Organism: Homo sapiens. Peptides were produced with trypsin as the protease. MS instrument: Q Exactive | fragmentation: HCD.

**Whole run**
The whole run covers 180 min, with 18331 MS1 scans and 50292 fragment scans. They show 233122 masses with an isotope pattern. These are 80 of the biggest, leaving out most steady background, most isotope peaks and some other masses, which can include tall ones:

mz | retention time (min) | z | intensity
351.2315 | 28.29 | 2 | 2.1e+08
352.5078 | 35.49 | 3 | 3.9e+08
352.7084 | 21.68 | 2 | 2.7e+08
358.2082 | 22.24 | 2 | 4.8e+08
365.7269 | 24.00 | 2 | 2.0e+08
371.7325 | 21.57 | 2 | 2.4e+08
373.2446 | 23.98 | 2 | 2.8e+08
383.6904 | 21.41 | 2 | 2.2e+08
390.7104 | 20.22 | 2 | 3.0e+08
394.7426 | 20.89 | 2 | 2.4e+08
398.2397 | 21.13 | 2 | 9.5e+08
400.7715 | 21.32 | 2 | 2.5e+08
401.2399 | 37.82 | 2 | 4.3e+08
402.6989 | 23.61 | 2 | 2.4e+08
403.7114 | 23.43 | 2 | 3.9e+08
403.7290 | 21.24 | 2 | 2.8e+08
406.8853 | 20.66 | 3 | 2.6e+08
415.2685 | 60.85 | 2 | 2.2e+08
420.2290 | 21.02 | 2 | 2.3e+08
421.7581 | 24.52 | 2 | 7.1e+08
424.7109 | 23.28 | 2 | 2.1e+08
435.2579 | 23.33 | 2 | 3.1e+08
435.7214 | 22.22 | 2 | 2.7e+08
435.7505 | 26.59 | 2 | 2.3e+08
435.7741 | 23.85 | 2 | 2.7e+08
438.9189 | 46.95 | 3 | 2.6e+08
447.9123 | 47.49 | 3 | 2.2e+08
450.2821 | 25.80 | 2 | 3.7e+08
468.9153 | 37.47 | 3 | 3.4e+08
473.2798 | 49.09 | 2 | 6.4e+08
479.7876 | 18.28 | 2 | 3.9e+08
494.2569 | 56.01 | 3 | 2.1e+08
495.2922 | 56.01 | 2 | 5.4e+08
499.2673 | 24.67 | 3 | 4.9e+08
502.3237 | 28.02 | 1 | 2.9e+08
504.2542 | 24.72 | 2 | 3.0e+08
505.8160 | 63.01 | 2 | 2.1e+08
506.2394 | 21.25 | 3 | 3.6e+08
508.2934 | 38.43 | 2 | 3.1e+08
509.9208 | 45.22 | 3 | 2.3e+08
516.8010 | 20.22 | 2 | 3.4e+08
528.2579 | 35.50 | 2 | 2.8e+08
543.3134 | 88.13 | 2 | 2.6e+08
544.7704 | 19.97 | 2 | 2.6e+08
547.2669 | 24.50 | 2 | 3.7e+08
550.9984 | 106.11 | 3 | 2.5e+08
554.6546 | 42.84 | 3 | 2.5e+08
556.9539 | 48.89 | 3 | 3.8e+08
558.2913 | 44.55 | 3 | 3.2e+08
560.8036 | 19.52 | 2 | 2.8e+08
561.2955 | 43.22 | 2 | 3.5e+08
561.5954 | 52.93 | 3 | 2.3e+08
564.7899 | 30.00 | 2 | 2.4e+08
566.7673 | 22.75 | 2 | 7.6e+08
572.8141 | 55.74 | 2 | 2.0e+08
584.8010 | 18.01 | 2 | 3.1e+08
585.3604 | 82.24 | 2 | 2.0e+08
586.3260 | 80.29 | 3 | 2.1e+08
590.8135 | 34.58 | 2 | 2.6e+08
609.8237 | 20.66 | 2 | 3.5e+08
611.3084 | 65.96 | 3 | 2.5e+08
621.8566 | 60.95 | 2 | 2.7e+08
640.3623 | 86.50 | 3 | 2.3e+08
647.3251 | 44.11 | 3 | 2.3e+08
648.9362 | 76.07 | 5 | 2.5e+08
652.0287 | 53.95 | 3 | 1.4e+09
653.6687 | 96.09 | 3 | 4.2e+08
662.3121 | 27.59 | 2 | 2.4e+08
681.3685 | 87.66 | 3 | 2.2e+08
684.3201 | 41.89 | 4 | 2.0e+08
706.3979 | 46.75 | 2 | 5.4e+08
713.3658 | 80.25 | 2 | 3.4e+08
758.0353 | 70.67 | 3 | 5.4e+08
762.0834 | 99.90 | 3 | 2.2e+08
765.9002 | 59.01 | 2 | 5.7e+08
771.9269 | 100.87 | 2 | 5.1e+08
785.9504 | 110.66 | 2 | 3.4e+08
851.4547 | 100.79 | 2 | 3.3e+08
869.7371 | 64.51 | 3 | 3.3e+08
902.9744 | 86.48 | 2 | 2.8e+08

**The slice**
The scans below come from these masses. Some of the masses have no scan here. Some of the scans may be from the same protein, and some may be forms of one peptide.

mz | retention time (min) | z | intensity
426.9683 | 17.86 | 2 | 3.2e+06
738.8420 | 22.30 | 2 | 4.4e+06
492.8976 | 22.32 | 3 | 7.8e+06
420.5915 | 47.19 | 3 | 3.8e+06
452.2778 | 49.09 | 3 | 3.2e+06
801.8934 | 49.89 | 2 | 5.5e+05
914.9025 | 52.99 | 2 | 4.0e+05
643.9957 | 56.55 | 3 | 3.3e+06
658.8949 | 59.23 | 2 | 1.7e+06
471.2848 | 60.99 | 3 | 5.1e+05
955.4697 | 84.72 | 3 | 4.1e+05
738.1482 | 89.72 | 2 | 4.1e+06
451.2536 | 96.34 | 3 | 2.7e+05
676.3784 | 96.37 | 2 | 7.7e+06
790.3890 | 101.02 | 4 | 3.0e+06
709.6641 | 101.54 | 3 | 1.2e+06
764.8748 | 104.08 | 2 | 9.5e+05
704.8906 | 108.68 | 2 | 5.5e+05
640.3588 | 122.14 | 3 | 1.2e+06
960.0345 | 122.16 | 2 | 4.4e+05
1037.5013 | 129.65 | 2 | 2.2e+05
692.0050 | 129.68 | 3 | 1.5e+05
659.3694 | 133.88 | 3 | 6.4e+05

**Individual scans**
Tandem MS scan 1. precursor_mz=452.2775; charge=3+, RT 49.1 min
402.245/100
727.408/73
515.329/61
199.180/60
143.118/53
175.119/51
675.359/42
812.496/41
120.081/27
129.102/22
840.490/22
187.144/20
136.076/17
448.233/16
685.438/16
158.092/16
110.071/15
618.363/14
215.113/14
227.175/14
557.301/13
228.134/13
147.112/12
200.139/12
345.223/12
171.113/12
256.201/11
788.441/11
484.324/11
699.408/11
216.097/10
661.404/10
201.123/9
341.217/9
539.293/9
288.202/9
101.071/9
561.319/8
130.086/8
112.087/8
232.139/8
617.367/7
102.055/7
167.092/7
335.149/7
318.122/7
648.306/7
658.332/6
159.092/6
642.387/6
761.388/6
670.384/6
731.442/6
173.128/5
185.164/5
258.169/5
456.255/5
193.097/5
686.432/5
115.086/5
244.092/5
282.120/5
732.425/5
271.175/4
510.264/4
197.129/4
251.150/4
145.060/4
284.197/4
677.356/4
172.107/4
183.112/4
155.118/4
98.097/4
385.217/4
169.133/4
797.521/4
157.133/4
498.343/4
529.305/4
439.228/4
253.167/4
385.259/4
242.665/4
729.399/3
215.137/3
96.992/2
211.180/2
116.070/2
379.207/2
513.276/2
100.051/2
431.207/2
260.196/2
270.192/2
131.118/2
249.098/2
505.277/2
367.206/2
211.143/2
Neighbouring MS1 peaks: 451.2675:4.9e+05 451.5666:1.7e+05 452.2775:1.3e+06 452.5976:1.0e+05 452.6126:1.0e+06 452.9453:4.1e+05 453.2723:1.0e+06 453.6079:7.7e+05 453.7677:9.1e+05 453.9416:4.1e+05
Proposed peptide: IRGETLGIIGLGR
Est. probability: 99%
From: C-terminal-binding protein 1 (CTBP1, Q13363)
Fragment ions:
mz,ion
102.055,imm. E
112.087,imm. R-NH3
158.092,y1-NH3
175.119,y1
215.113,y2-NH3
228.134,int(GLG)
232.139,y2
253.167,b2-NH3
258.169,y5²⁺
270.192,b2
284.197,int(LGI)
341.217,int(GIIG)
345.223,y3
385.217,y4-NH3
402.245,y4
439.228,b4-NH3
456.255,b4
515.329,y5
529.305,a5
539.293,b5-H2O
557.301,b5
642.387,a6
670.384,b6
685.438,y7
699.408,a7
727.408,b7
812.496,a8
840.490,b8

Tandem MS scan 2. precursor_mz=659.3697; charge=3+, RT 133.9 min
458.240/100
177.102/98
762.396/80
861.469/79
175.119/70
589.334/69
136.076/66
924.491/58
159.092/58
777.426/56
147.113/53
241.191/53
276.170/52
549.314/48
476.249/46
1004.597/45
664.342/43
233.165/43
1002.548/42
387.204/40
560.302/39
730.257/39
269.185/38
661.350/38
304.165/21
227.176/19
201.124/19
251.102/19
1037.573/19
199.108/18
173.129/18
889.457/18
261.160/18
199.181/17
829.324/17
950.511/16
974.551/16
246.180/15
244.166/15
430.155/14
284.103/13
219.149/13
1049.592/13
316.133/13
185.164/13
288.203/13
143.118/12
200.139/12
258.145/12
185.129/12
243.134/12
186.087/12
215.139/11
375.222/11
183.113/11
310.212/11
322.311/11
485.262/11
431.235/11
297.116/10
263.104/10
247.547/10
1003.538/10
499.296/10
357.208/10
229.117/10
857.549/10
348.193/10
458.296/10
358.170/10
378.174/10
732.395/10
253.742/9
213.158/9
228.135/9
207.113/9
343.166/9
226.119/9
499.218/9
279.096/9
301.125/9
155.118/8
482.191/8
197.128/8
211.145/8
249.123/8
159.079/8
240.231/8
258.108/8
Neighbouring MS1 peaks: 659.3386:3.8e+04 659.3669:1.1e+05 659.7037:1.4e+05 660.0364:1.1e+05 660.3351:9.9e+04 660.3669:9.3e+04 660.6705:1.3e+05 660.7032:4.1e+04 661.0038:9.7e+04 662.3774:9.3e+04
Proposed peptide: [+57.0215]-FVTAIWNLLVTTGQEVK
Est. probability: 75%
From: Exportin-2 (CSE1L, P55060), if the peptide is right
Fragment ions:
mz,ion
147.113,y1
159.092,imm. W
173.129,int(VT-CO)
177.102,a1
183.113,int(VT-H2O)
185.129,int(AI)
185.164,int(LV-CO)
186.087,int(GQ)
199.181,int(LL-CO)
200.139,int(NL-CO)
201.124,int(VT)
213.158,int(LV)
227.176,int(LL)
228.135,int(NL)
229.117,int(EV)
246.180,y2
258.108,int(QE)
276.170,a2
304.165,b2
357.208,y3-H2O
375.222,y3
387.204,b3-H2O
431.235,y8²⁺
458.240,b4-H2O
476.249,b4
560.302,y5
589.334,b5
661.350,y6
762.396,y7
777.426,y14-H2O²⁺
861.469,y8
889.457,b7
974.551,y9
1002.548,b8

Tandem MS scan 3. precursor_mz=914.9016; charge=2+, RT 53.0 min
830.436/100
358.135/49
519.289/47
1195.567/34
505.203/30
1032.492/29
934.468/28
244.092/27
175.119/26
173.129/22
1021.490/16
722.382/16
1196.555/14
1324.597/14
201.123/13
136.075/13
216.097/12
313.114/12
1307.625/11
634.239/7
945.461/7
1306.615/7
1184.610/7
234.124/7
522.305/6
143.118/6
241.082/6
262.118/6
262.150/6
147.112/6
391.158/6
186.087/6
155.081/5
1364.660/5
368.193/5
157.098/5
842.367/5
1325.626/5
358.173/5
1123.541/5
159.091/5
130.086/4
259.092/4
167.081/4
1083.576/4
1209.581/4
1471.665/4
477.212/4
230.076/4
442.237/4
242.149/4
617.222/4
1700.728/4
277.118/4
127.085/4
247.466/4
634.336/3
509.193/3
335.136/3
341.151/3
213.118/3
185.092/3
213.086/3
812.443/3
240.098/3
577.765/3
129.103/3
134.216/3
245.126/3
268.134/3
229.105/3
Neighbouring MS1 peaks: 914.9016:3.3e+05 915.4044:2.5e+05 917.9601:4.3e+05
Proposed peptide: [+57.0215]-ADNFEYSDPVDGSISR
Est. probability: 90%
From: Phosphoglucomutase-1 (PGM1, P36871)
Fragment ions:
mz,ion
136.075,imm. Y
173.129,int(SI-CO)
175.119,y1
185.092,int(DP-CO)
201.123,int(SI)
213.086,int(DP)
216.097,a2
230.076,int(DN)
234.124,int(NF-CO)
244.092,b2
245.126,y2-NH3
262.118,int(NF)
262.150,y2
277.118,int(FE)
358.135,b3
391.158,int(NFE)
505.203,b4
519.289,y5
617.222,b5-NH3
634.239,b5
830.436,y8
945.461,y9
1032.492,y10
1324.597,y12
1471.665,y13
1700.728,y15

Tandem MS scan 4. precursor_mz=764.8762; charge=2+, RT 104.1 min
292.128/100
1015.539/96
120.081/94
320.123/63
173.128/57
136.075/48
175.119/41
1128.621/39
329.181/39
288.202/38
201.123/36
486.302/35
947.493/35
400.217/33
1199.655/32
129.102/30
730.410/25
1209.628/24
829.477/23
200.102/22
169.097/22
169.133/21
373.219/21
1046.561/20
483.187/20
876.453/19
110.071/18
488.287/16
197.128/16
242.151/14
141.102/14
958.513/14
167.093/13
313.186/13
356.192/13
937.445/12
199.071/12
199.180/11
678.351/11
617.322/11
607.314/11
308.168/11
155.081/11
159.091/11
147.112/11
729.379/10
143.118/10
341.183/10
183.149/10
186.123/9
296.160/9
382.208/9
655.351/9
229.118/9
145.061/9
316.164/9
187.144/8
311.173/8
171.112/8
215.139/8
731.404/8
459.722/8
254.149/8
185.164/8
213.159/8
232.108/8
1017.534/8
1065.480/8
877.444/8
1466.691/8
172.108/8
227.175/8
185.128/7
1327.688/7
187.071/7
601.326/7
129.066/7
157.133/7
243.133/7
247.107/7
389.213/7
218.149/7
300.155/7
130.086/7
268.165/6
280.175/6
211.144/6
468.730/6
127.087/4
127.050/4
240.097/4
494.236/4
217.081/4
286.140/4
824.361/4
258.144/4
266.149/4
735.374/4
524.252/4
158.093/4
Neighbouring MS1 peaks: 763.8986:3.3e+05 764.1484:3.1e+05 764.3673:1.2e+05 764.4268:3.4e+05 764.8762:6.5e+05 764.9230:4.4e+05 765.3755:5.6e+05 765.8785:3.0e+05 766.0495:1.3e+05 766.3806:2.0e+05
Proposed peptide: [+57.0215]-DFYVAFQDLPTR
Est. probability: 65%
From: DNA replication licensing factor MCM6 (MCM6, Q14566), if the peptide is right
Fragment ions:
mz,ion
120.081,imm. F
136.075,imm. Y
145.061,a1
158.093,y1-NH3
175.119,y1
292.128,a2
320.123,b2
356.192,y3-NH3
373.219,y3
483.187,b3
486.302,y4
601.326,y5
876.453,y7
947.493,y8
1046.561,y9
1209.628,y10

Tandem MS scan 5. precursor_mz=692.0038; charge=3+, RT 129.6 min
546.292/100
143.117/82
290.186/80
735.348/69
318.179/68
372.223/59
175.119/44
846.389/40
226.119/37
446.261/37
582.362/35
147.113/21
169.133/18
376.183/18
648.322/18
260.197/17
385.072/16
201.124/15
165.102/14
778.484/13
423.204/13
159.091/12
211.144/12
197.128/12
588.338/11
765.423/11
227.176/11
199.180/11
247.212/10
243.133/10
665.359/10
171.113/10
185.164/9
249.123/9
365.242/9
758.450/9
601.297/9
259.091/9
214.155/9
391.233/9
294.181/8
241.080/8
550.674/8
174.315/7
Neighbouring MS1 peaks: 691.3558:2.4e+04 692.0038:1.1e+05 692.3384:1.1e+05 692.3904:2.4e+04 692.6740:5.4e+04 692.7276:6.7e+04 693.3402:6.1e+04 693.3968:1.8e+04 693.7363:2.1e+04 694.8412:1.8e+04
Proposed peptide: [+57.0215]-LFLDFLEEFQSSDGEIK
Est. probability: 90%
From: DNA replication licensing factor MCM6 (MCM6, Q14566)
Fragment ions:
mz,ion
143.117,a1
147.113,y1
171.113,b1
241.080,int(EE-H2O)
243.133,int(LE)
259.091,int(EE)
260.197,y2
290.186,a2
318.179,b2
376.183,int(FLD)
423.204,y8-H2O²⁺
446.261,y4
546.292,b4
648.322,y6
735.348,y7
846.389,y8-NH3

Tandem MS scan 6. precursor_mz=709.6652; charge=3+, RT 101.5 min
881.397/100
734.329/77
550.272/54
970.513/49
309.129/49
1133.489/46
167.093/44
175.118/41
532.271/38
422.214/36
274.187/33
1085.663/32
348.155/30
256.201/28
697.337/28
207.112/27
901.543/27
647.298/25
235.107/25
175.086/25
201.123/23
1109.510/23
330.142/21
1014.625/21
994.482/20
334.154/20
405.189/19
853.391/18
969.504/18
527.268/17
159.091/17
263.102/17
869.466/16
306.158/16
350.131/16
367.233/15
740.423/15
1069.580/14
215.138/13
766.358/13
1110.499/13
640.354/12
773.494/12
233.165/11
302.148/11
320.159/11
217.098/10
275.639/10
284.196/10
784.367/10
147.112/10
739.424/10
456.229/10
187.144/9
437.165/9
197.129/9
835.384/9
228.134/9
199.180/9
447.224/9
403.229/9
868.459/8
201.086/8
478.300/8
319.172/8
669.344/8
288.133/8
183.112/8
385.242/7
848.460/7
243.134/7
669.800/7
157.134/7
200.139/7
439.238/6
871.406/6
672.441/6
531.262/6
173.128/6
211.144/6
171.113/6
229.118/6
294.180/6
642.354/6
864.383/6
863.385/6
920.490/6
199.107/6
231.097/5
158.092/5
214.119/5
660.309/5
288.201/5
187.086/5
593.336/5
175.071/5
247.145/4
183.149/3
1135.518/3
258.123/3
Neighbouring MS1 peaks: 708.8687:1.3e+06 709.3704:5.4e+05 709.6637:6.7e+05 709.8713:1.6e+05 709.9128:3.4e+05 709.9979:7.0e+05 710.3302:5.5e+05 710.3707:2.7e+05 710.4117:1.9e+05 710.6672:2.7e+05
Proposed peptide: [+57.0215]-HNIQFSSFDIFSDEEVR
Est. probability: 65%
Next best: H[+57.0215]NIQFSSFDIFSDEEVR [10%]
From: Glutaredoxin-3 (GLRX3, O76003), if the peptide is right
Fragment ions, assuming the first:
mz,ion
158.092,y1-NH3
167.093,a1
175.071,int(SS)
175.118,y1
200.139,int(NI-CO)
201.123,int(DI-CO)
207.112,int(FS-CO)
217.098,int(FS-H2O)
228.134,int(NI)
229.118,int(DI)
235.107,int(FS)
258.123,y4-NH3²⁺
263.102,int(FD)
274.187,y2
275.639,b4²⁺
309.129,b2
350.131,int(SFD)
403.229,y3
405.189,b3-NH3
422.214,b3
437.165,int(SSFD)
532.271,y4
550.272,b4
647.298,y5
669.344,a5
697.337,b5
734.329,y6
766.358,b6-H2O
784.367,b6
853.391,y14²⁺
863.385,y7-H2O
864.383,y7-H2O iso1
871.406,b7
881.397,y7
994.482,y8
1109.510,y9
1133.489,b9

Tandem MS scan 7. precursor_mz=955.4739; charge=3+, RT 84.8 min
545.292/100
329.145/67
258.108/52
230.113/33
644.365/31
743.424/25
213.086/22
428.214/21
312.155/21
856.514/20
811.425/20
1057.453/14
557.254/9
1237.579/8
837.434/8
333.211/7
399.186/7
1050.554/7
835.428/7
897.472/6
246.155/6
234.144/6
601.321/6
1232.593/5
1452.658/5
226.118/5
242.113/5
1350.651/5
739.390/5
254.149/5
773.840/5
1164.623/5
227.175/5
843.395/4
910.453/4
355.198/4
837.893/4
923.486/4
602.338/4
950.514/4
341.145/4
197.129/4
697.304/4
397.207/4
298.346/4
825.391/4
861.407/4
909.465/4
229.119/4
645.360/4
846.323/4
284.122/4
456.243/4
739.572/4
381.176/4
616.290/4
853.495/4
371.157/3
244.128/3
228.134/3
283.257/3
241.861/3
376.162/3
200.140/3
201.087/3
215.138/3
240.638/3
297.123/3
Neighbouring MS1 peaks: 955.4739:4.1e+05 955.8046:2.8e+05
Proposed peptide: [+57.0215]-AEAVESAQAGDKC[+57.0215]DFTGTLIVVPDVSK
Est. probability: 40%
From: DNA replication licensing factor MCM6 (MCM6, Q14566), if the peptide is right
Fragment ions:
mz,ion
197.129,int(VP)
201.087,int(EA)
213.086,int(PD)
215.138,int(TL)
227.175,int(LI)
229.119,int(VE)
230.113,a2
234.144,y2
244.128,int(DK)
258.108,b2
312.155,int(VPD)
329.145,b3
333.211,y3
399.186,int(PDVS)
428.214,b4
545.292,y5
557.254,b5
644.365,y6
743.424,y7
856.514,y8
1350.651,b26-H2O²⁺

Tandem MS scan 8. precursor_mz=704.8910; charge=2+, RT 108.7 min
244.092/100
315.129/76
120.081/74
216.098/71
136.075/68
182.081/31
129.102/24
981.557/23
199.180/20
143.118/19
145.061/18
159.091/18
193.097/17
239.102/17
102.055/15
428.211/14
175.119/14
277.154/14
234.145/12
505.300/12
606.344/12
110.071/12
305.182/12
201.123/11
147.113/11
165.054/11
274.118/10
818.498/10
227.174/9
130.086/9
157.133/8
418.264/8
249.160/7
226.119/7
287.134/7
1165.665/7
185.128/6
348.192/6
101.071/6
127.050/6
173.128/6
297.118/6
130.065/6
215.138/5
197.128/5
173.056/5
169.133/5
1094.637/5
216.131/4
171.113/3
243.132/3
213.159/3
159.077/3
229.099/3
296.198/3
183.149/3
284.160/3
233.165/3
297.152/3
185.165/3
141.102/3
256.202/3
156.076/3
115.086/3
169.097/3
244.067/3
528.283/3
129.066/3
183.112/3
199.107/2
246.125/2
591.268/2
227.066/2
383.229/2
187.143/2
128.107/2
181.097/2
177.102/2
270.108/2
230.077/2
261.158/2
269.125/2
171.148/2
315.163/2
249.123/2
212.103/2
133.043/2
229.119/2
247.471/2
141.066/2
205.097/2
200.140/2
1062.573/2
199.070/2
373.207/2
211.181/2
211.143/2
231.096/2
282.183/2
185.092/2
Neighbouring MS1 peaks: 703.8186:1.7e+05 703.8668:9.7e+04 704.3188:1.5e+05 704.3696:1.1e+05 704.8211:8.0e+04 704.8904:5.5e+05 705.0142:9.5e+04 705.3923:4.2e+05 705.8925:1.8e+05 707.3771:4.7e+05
Proposed peptide: [+57.0215]-DAAIYLVTSLASK
Est. probability: 85%
From: Exportin-2 (CSE1L, P55060)
Fragment ions:
mz,ion
129.102,y1-H2O
130.086,y1-NH3
136.075,imm. Y
141.066,int(AS-H2O)
145.061,a1
147.113,y1
157.133,int(AI-CO)
159.077,int(AS)
173.056,b1
173.128,int(VT-CO)
183.112,int(VT-H2O)
185.128,int(AI)
185.165,int(LV-CO)
201.123,int(VT)
213.159,int(LV)
216.098,a2
216.131,y2-H2O
234.145,y2
244.092,b2
249.160,int(IY-CO)
277.154,int(IY)
287.134,a3
297.118,b3-H2O
305.182,y3
315.129,b3
348.192,int(AIY)
373.207,int(TSLA)
418.264,y4
428.211,b4
505.300,y5
591.268,b5
606.344,y6
818.498,y8
981.557,y9
1094.637,y10
1165.665,y11

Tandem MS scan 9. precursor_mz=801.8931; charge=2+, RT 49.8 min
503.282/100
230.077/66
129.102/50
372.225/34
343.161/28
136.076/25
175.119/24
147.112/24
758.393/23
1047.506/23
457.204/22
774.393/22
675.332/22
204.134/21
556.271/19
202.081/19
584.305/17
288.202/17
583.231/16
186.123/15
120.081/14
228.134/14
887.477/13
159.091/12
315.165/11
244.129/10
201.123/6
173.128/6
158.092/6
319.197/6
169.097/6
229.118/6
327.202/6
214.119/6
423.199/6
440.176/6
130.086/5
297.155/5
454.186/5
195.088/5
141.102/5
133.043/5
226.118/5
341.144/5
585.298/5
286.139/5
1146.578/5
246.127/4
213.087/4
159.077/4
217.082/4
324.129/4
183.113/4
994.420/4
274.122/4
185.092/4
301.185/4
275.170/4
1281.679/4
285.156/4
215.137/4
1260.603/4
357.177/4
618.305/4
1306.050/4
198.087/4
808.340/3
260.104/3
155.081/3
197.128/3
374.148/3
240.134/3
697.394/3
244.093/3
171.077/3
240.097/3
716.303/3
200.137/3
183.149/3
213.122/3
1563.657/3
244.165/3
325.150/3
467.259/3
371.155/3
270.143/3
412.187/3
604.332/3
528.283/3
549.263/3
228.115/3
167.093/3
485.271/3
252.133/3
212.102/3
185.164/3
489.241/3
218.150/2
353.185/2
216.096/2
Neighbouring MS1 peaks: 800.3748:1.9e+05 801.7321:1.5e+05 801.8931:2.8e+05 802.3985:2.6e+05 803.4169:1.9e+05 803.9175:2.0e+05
Proposed peptide: [+57.0215]-GDINVC[+57.0215]IVGDPSTAK
Est. probability: 75%
From: DNA replication licensing factor MCM6 (MCM6, Q14566), if the peptide is right
Fragment ions:
mz,ion
129.102,y1-H2O
130.086,y1-NH3
133.043,imm. C(cam)
147.112,y1
185.092,int(PS)
186.123,int(NV-CO)
200.137,y2-H2O
201.123,y2-NH3
202.081,a2
213.087,int(DP)
214.119,int(NV)
218.150,y2
228.134,int(IN)
229.118,int(DI)
230.077,b2
246.127,int(C[+57.0215]I-CO)
260.104,int(VC[+57.0215])
274.122,int(C[+57.0215]I)
286.139,int(PST)
301.185,y3-H2O
315.165,a3
319.197,y3
325.150,b3-H2O
327.202,int(INV)
343.161,b3
357.177,int(PSTA)
374.148,int(NVC[+57.0215])
440.176,b4-NH3
457.204,b4
485.271,y5-H2O
503.282,y5
556.271,b5
618.305,y6
675.332,y7
716.303,b6
774.393,y8
887.477,y9
1047.506,y10
1146.578,y11

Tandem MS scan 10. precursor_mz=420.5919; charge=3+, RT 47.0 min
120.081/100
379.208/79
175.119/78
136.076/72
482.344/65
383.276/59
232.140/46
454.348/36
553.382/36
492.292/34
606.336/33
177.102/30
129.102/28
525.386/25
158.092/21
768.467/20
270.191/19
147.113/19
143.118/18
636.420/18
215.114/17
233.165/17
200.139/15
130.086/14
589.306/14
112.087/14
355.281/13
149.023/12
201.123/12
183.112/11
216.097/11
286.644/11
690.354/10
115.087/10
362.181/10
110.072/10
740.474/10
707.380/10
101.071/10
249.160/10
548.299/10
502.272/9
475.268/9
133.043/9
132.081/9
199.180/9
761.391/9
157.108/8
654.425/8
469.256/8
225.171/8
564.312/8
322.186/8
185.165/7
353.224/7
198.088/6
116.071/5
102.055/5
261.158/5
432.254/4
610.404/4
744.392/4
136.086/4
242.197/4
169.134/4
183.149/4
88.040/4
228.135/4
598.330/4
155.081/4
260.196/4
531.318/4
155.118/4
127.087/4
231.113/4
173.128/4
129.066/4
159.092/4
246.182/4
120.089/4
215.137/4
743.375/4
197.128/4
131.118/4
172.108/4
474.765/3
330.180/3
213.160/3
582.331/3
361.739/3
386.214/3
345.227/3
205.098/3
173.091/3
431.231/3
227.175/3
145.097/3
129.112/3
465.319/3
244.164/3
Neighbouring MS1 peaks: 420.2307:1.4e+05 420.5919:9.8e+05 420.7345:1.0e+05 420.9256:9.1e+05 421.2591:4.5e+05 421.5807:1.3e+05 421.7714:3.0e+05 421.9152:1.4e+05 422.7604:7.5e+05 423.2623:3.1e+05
Proposed peptide: RILVATNLFGR
Est. probability: 99%
From: Spliceosome RNA helicase DDX39B (DDX39B, Q13838) (or a close relative)
Fragment ions:
mz,ion
112.087,imm. R-NH3
120.081,imm. F
127.087,b2-NH3²⁺
129.112,a1
145.097,int(AT-CO)
155.081,int(AT-H2O)
157.108,y1-H2O
158.092,y1-NH3
173.091,int(AT)
175.119,y1
177.102,int(FG-CO)
185.165,int(LV-CO)
198.088,int(TN-H2O)
199.180,int(IL-CO)
200.139,int(NL-CO)
205.098,int(FG)
213.160,int(LV)
215.114,y2-NH3
216.097,int(TN)
227.175,int(IL)
228.135,int(NL)
232.140,y2
233.165,b4-NH3²⁺
242.197,a2
261.158,int(LF)
270.191,b2
355.281,a3
362.181,y3-NH3
379.208,y3
383.276,b3
454.348,a4
465.319,b4-NH3
475.268,y4-NH3
482.344,b4
492.292,y4
525.386,a5
553.382,b5
589.306,y5-NH3
606.336,y5
636.420,b6-H2O
654.425,b6
690.354,y6-NH3
707.380,y6
740.474,a7
761.391,y7-NH3
768.467,b7

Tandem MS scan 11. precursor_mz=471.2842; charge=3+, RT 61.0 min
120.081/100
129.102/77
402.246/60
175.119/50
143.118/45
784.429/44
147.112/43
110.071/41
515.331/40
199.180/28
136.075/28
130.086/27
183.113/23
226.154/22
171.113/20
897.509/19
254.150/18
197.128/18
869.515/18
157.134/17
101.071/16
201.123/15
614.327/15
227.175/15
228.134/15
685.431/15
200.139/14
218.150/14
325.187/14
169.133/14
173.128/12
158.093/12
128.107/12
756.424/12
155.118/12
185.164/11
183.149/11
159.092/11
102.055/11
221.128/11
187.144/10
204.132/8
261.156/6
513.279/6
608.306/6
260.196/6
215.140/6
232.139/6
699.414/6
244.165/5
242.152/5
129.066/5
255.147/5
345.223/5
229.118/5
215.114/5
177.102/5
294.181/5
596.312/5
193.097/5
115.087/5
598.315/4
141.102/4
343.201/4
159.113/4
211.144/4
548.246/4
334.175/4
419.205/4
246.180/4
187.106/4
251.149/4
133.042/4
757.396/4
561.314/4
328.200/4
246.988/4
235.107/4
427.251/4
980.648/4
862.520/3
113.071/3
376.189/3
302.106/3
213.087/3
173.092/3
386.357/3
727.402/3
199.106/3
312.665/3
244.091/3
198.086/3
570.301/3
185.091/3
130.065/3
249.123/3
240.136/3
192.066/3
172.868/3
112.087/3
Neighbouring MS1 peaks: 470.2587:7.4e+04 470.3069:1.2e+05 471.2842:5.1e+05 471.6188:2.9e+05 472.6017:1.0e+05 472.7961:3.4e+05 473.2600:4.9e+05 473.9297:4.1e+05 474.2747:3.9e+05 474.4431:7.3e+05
Relative to scan 1, this peptide measures about 57.02 Da heavier. Shared peaks include scan 1's y1, y2, y3, y4, y5 and y7. Moved by the same mass: scan 1's b4 to 513.279, b5 to 614.327, b6 to 727.402, b7 to 784.429, b8 to 897.509.
Proposed peptide: [+57.0215]-IRGETLGIIGLGR
Est. probability: 75%
From: C-terminal-binding protein 1 (CTBP1, Q13363), if the peptide is right
Fragment ions:
mz,ion
102.055,imm. E
112.087,imm. R-NH3
143.118,a1
158.093,y1-NH3
171.113,b1
175.119,y1
215.114,y2-NH3
228.134,int(GLG)
232.139,y2
328.200,y3-NH3
345.223,y3
402.246,y4
513.279,b4
515.331,y5
596.312,b5-H2O
614.327,b5
685.431,y7
699.414,a6
727.402,b6
784.429,b7
869.515,a8
897.509,b8

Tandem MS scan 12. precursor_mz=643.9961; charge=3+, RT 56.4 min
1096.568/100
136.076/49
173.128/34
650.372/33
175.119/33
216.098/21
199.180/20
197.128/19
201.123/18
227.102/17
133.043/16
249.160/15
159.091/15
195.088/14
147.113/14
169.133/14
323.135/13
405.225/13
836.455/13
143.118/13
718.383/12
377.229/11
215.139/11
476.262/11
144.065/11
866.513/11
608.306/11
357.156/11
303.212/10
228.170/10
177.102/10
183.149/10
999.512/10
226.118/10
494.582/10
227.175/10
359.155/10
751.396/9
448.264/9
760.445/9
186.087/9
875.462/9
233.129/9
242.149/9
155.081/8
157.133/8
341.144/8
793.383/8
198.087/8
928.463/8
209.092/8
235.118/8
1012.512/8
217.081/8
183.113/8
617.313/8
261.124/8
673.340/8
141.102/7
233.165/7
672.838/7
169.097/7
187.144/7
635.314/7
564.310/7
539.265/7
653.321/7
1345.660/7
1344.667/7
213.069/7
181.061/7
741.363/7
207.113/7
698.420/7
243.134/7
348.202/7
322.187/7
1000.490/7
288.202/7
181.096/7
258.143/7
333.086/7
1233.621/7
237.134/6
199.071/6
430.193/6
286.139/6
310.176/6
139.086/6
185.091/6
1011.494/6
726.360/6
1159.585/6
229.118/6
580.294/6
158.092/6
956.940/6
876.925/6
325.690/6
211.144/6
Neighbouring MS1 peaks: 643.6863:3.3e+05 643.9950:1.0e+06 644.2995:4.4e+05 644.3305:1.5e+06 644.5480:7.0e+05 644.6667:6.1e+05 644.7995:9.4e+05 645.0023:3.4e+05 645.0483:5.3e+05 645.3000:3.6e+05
Proposed peptide: [+42.0106]-TTNAGPLHPYWPQHLR
Est. probability: 99%
From: 3-beta-hydroxysteroid-Delta(8),Delta(7)-isomerase (EBP, Q15125)
Fragment ions:
mz,ion
136.076,imm. Y
144.065,b1
158.092,y1-NH3
159.091,imm. W
175.119,y1
226.118,int(AGP)
227.102,b2-H2O
288.202,y2
325.690,y5²⁺
341.144,b3-H2O
348.202,int(PLH)
359.155,b3
405.225,int(GPLH)
430.193,b4
476.262,int(PQHL)
617.313,y9²⁺
650.372,y5
836.455,y6
999.512,y7
1096.568,y8
1233.621,y9

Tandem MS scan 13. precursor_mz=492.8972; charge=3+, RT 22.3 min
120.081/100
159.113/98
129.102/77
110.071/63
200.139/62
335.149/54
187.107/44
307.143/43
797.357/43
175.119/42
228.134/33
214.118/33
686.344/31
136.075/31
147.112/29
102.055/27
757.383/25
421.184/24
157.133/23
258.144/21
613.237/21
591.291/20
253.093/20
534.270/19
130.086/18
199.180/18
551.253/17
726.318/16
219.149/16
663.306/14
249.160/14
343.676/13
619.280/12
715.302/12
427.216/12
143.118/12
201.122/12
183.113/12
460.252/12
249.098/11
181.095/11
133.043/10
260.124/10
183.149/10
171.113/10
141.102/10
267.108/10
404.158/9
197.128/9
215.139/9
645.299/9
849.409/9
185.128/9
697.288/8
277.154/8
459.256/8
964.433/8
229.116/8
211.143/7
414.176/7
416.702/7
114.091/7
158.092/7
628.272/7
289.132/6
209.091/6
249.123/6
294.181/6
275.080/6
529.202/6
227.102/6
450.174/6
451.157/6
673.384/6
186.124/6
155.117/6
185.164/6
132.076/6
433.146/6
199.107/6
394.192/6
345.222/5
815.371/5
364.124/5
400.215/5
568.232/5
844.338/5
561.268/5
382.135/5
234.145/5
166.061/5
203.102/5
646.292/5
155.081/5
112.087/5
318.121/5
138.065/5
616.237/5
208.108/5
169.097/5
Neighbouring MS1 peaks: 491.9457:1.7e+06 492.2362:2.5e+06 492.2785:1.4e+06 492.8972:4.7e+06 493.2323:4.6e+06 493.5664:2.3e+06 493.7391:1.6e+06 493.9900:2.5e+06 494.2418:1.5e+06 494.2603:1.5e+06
Proposed peptide: VFEHDSVELNC[+57.0215]K
Est. probability: 99%
From: S-formylglutathione hydrolase (ESD, P10768)
Fragment ions:
mz,ion
102.055,imm. E
110.071,imm. H
120.081,imm. F
129.102,y1-H2O
130.086,y1-NH3
133.043,imm. C(cam)
147.112,y1
219.149,a2
289.132,y2-H2O
307.143,y2
364.124,int(EHD-H2O)
382.135,int(EHD)
404.158,y3-NH3
414.176,int(FEH)
416.702,y7-NH3²⁺
421.184,y3
529.202,int(FEHD)
534.270,y4
551.253,y9²⁺
628.272,b5
645.299,y5-H2O
646.292,y5-NH3
663.306,y5
697.288,b6-H2O
715.302,b6
849.409,y7
964.433,y8

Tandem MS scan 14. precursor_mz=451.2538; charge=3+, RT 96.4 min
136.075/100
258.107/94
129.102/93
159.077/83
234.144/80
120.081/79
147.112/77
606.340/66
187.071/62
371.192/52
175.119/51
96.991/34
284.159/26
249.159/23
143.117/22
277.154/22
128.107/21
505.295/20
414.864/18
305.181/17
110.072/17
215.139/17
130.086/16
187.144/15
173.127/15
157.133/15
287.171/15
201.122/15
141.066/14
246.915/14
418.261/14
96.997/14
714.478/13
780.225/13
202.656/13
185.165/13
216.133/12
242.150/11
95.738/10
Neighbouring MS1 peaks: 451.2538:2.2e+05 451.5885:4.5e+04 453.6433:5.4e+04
Against scan 8, the neutral mass is about 57.03 Da lighter. The peaks in common include that scan's y1, y2, y3, y4, y5 and y6. Shifted by that mass: scan 8's b2 to 187.071, b3 to 258.107, b4 to 371.192.
Proposed peptide: DAAIYLVTSLASK
Est. probability: 99%
From: Exportin-2 (CSE1L, P55060)
Fragment ions:
mz,ion
129.102,y1-H2O
130.086,y1-NH3
136.075,imm. Y
147.112,y1
159.077,a2
187.071,b2
201.122,y4-NH3²⁺
216.133,y2-H2O
234.144,y2
249.159,int(IY-CO)
258.107,b3
277.154,int(IY)
287.171,y3-H2O
305.181,y3
371.192,b4
418.261,y4
505.295,y5
606.340,y6

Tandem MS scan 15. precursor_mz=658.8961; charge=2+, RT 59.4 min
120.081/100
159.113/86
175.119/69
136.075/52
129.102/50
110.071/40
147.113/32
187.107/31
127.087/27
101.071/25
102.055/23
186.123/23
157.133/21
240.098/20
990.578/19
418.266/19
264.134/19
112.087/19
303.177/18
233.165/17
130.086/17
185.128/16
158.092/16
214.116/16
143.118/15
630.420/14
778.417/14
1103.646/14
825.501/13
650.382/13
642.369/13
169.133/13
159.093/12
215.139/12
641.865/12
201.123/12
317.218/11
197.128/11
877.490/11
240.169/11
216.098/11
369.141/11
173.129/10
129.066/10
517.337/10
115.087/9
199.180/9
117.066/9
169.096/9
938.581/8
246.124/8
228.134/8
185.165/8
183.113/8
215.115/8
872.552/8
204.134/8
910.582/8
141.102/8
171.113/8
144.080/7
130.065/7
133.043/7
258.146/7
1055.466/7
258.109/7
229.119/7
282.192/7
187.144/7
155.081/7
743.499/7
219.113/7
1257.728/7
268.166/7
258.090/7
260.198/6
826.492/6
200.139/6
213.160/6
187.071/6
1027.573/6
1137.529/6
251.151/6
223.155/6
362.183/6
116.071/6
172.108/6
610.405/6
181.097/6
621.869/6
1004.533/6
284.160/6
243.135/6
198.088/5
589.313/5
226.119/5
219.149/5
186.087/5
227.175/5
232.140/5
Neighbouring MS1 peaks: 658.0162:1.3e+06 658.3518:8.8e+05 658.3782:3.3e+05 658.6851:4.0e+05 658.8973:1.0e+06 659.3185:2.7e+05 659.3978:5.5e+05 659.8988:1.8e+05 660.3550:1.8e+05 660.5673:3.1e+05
Relative to scan 10, the neutral mass is about 57.02 Da heavier. Recurring here: that scan's y1 and y2. Moved by the same mass: scan 10's b5 to 610.405, b7 to 825.501.
Proposed peptide: [+57.0215]-RILVATNLFGR
Est. probability: 85%
From: Spliceosome RNA helicase DDX39B (DDX39B, Q13838) (or a close relative)
Fragment ions:
mz,ion
112.087,imm. R-NH3
120.081,imm. F
158.092,y1-NH3
175.119,y1
215.115,y2-NH3
232.140,y2
362.183,y3-NH3
589.313,y5-NH3
610.405,b5
650.382,precursor-NH3²⁺
778.417,y7
825.501,b7
877.490,y8
910.582,a8
938.581,b8
990.578,y9
1103.646,y10

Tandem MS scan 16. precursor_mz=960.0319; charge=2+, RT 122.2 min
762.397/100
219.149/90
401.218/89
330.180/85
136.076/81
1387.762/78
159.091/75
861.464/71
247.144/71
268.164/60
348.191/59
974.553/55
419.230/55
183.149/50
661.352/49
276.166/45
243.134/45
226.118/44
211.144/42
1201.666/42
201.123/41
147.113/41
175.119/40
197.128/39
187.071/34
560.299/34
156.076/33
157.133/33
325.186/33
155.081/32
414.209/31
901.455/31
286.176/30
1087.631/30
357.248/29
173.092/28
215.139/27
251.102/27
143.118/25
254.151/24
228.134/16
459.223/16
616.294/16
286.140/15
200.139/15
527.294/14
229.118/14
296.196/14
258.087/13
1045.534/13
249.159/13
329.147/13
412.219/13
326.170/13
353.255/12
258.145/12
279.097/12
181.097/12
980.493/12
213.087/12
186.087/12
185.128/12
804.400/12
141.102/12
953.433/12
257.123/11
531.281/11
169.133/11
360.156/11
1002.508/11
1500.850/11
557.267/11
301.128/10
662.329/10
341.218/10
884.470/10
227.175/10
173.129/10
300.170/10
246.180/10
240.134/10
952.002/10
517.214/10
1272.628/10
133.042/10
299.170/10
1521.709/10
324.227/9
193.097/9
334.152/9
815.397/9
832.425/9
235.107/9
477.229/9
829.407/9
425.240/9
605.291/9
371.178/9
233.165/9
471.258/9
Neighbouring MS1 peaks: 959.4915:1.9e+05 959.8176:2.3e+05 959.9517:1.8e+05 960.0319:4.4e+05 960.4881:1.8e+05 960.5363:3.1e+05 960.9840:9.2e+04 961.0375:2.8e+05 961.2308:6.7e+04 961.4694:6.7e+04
Proposed peptide: FVTAIWNLLVTTGQEVK
Est. probability: 99%
From: Exportin-2 (CSE1L, P55060)
Fragment ions:
mz,ion
147.113,y1
155.081,int(TA-H2O)
157.133,int(AI-CO)
159.091,imm. W
173.092,int(TA)
173.129,int(VT-CO)
185.128,int(AI)
186.087,int(GQ)
200.139,int(NL-CO)
201.123,int(VT)
219.149,a2
227.175,int(LL)
228.134,int(NL)
229.118,int(EV)
246.180,y2
247.144,b2
268.164,int(TAI-H2O)
286.176,int(TAI)
300.170,int(IW)
301.128,int(WN)
330.180,b3-H2O
341.218,int(NLL)
348.191,b3
401.218,b4-H2O
419.230,b4
527.294,int(IWNL)
560.299,y5
661.352,y6
762.397,y7
815.397,b7-NH3
832.425,b7
861.464,y8
974.553,y9
1087.631,y10
1201.666,y11
1387.762,y12
1500.850,y13

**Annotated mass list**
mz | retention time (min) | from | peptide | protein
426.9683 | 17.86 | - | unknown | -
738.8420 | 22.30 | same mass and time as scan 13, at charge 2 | VFEHDSVELNC[+57.0215]K | ESD
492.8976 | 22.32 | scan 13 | VFEHDSVELNC[+57.0215]K | ESD
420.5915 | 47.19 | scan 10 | RILVATNLFGR | DDX39B (or a close relative)
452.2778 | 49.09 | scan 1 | IRGETLGIIGLGR | CTBP1
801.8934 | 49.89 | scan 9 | [+57.0215]-GDINVC[+57.0215]IVGDPSTAK (uncertain) | MCM6, if the peptide is right
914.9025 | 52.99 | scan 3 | [+57.0215]-ADNFEYSDPVDGSISR | PGM1
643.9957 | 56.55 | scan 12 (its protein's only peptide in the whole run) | [+42.0106]-TTNAGPLHPYWPQHLR | EBP (rests on one peptide)
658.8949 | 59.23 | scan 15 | [+57.0215]-RILVATNLFGR | DDX39B (or a close relative)
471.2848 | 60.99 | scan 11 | [+57.0215]-IRGETLGIIGLGR (uncertain) | CTBP1, if the peptide is right
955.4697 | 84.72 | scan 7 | [+57.0215]-AEAVESAQAGDKC[+57.0215]DFTGTLIVVPDVSK (only a guess) | MCM6, if the peptide is right
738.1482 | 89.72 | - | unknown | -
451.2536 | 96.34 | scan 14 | DAAIYLVTSLASK | CSE1L
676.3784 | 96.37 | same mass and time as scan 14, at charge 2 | DAAIYLVTSLASK | CSE1L
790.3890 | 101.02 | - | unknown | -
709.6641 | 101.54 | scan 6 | [+57.0215]-HNIQFSSFDIFSDEEVR (uncertain) | GLRX3, if the peptide is right
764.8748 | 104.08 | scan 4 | [+57.0215]-DFYVAFQDLPTR (uncertain) | MCM6, if the peptide is right
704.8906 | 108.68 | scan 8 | [+57.0215]-DAAIYLVTSLASK | CSE1L
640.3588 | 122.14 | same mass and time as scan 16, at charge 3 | FVTAIWNLLVTTGQEVK | CSE1L
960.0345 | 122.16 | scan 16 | FVTAIWNLLVTTGQEVK | CSE1L
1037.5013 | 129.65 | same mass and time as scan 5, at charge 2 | [+57.0215]-LFLDFLEEFQSSDGEIK | MCM6
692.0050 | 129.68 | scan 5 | [+57.0215]-LFLDFLEEFQSSDGEIK | MCM6
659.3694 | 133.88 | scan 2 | [+57.0215]-FVTAIWNLLVTTGQEVK (uncertain) | CSE1L, if the peptide is right

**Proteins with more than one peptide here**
- Scans 8, 14 and 16: 2 peptides of Exportin-2 (CSE1L, P55060). These scans cover residues 293-309 and 428-440 of its 971 residues. Scan 2 may belong here too.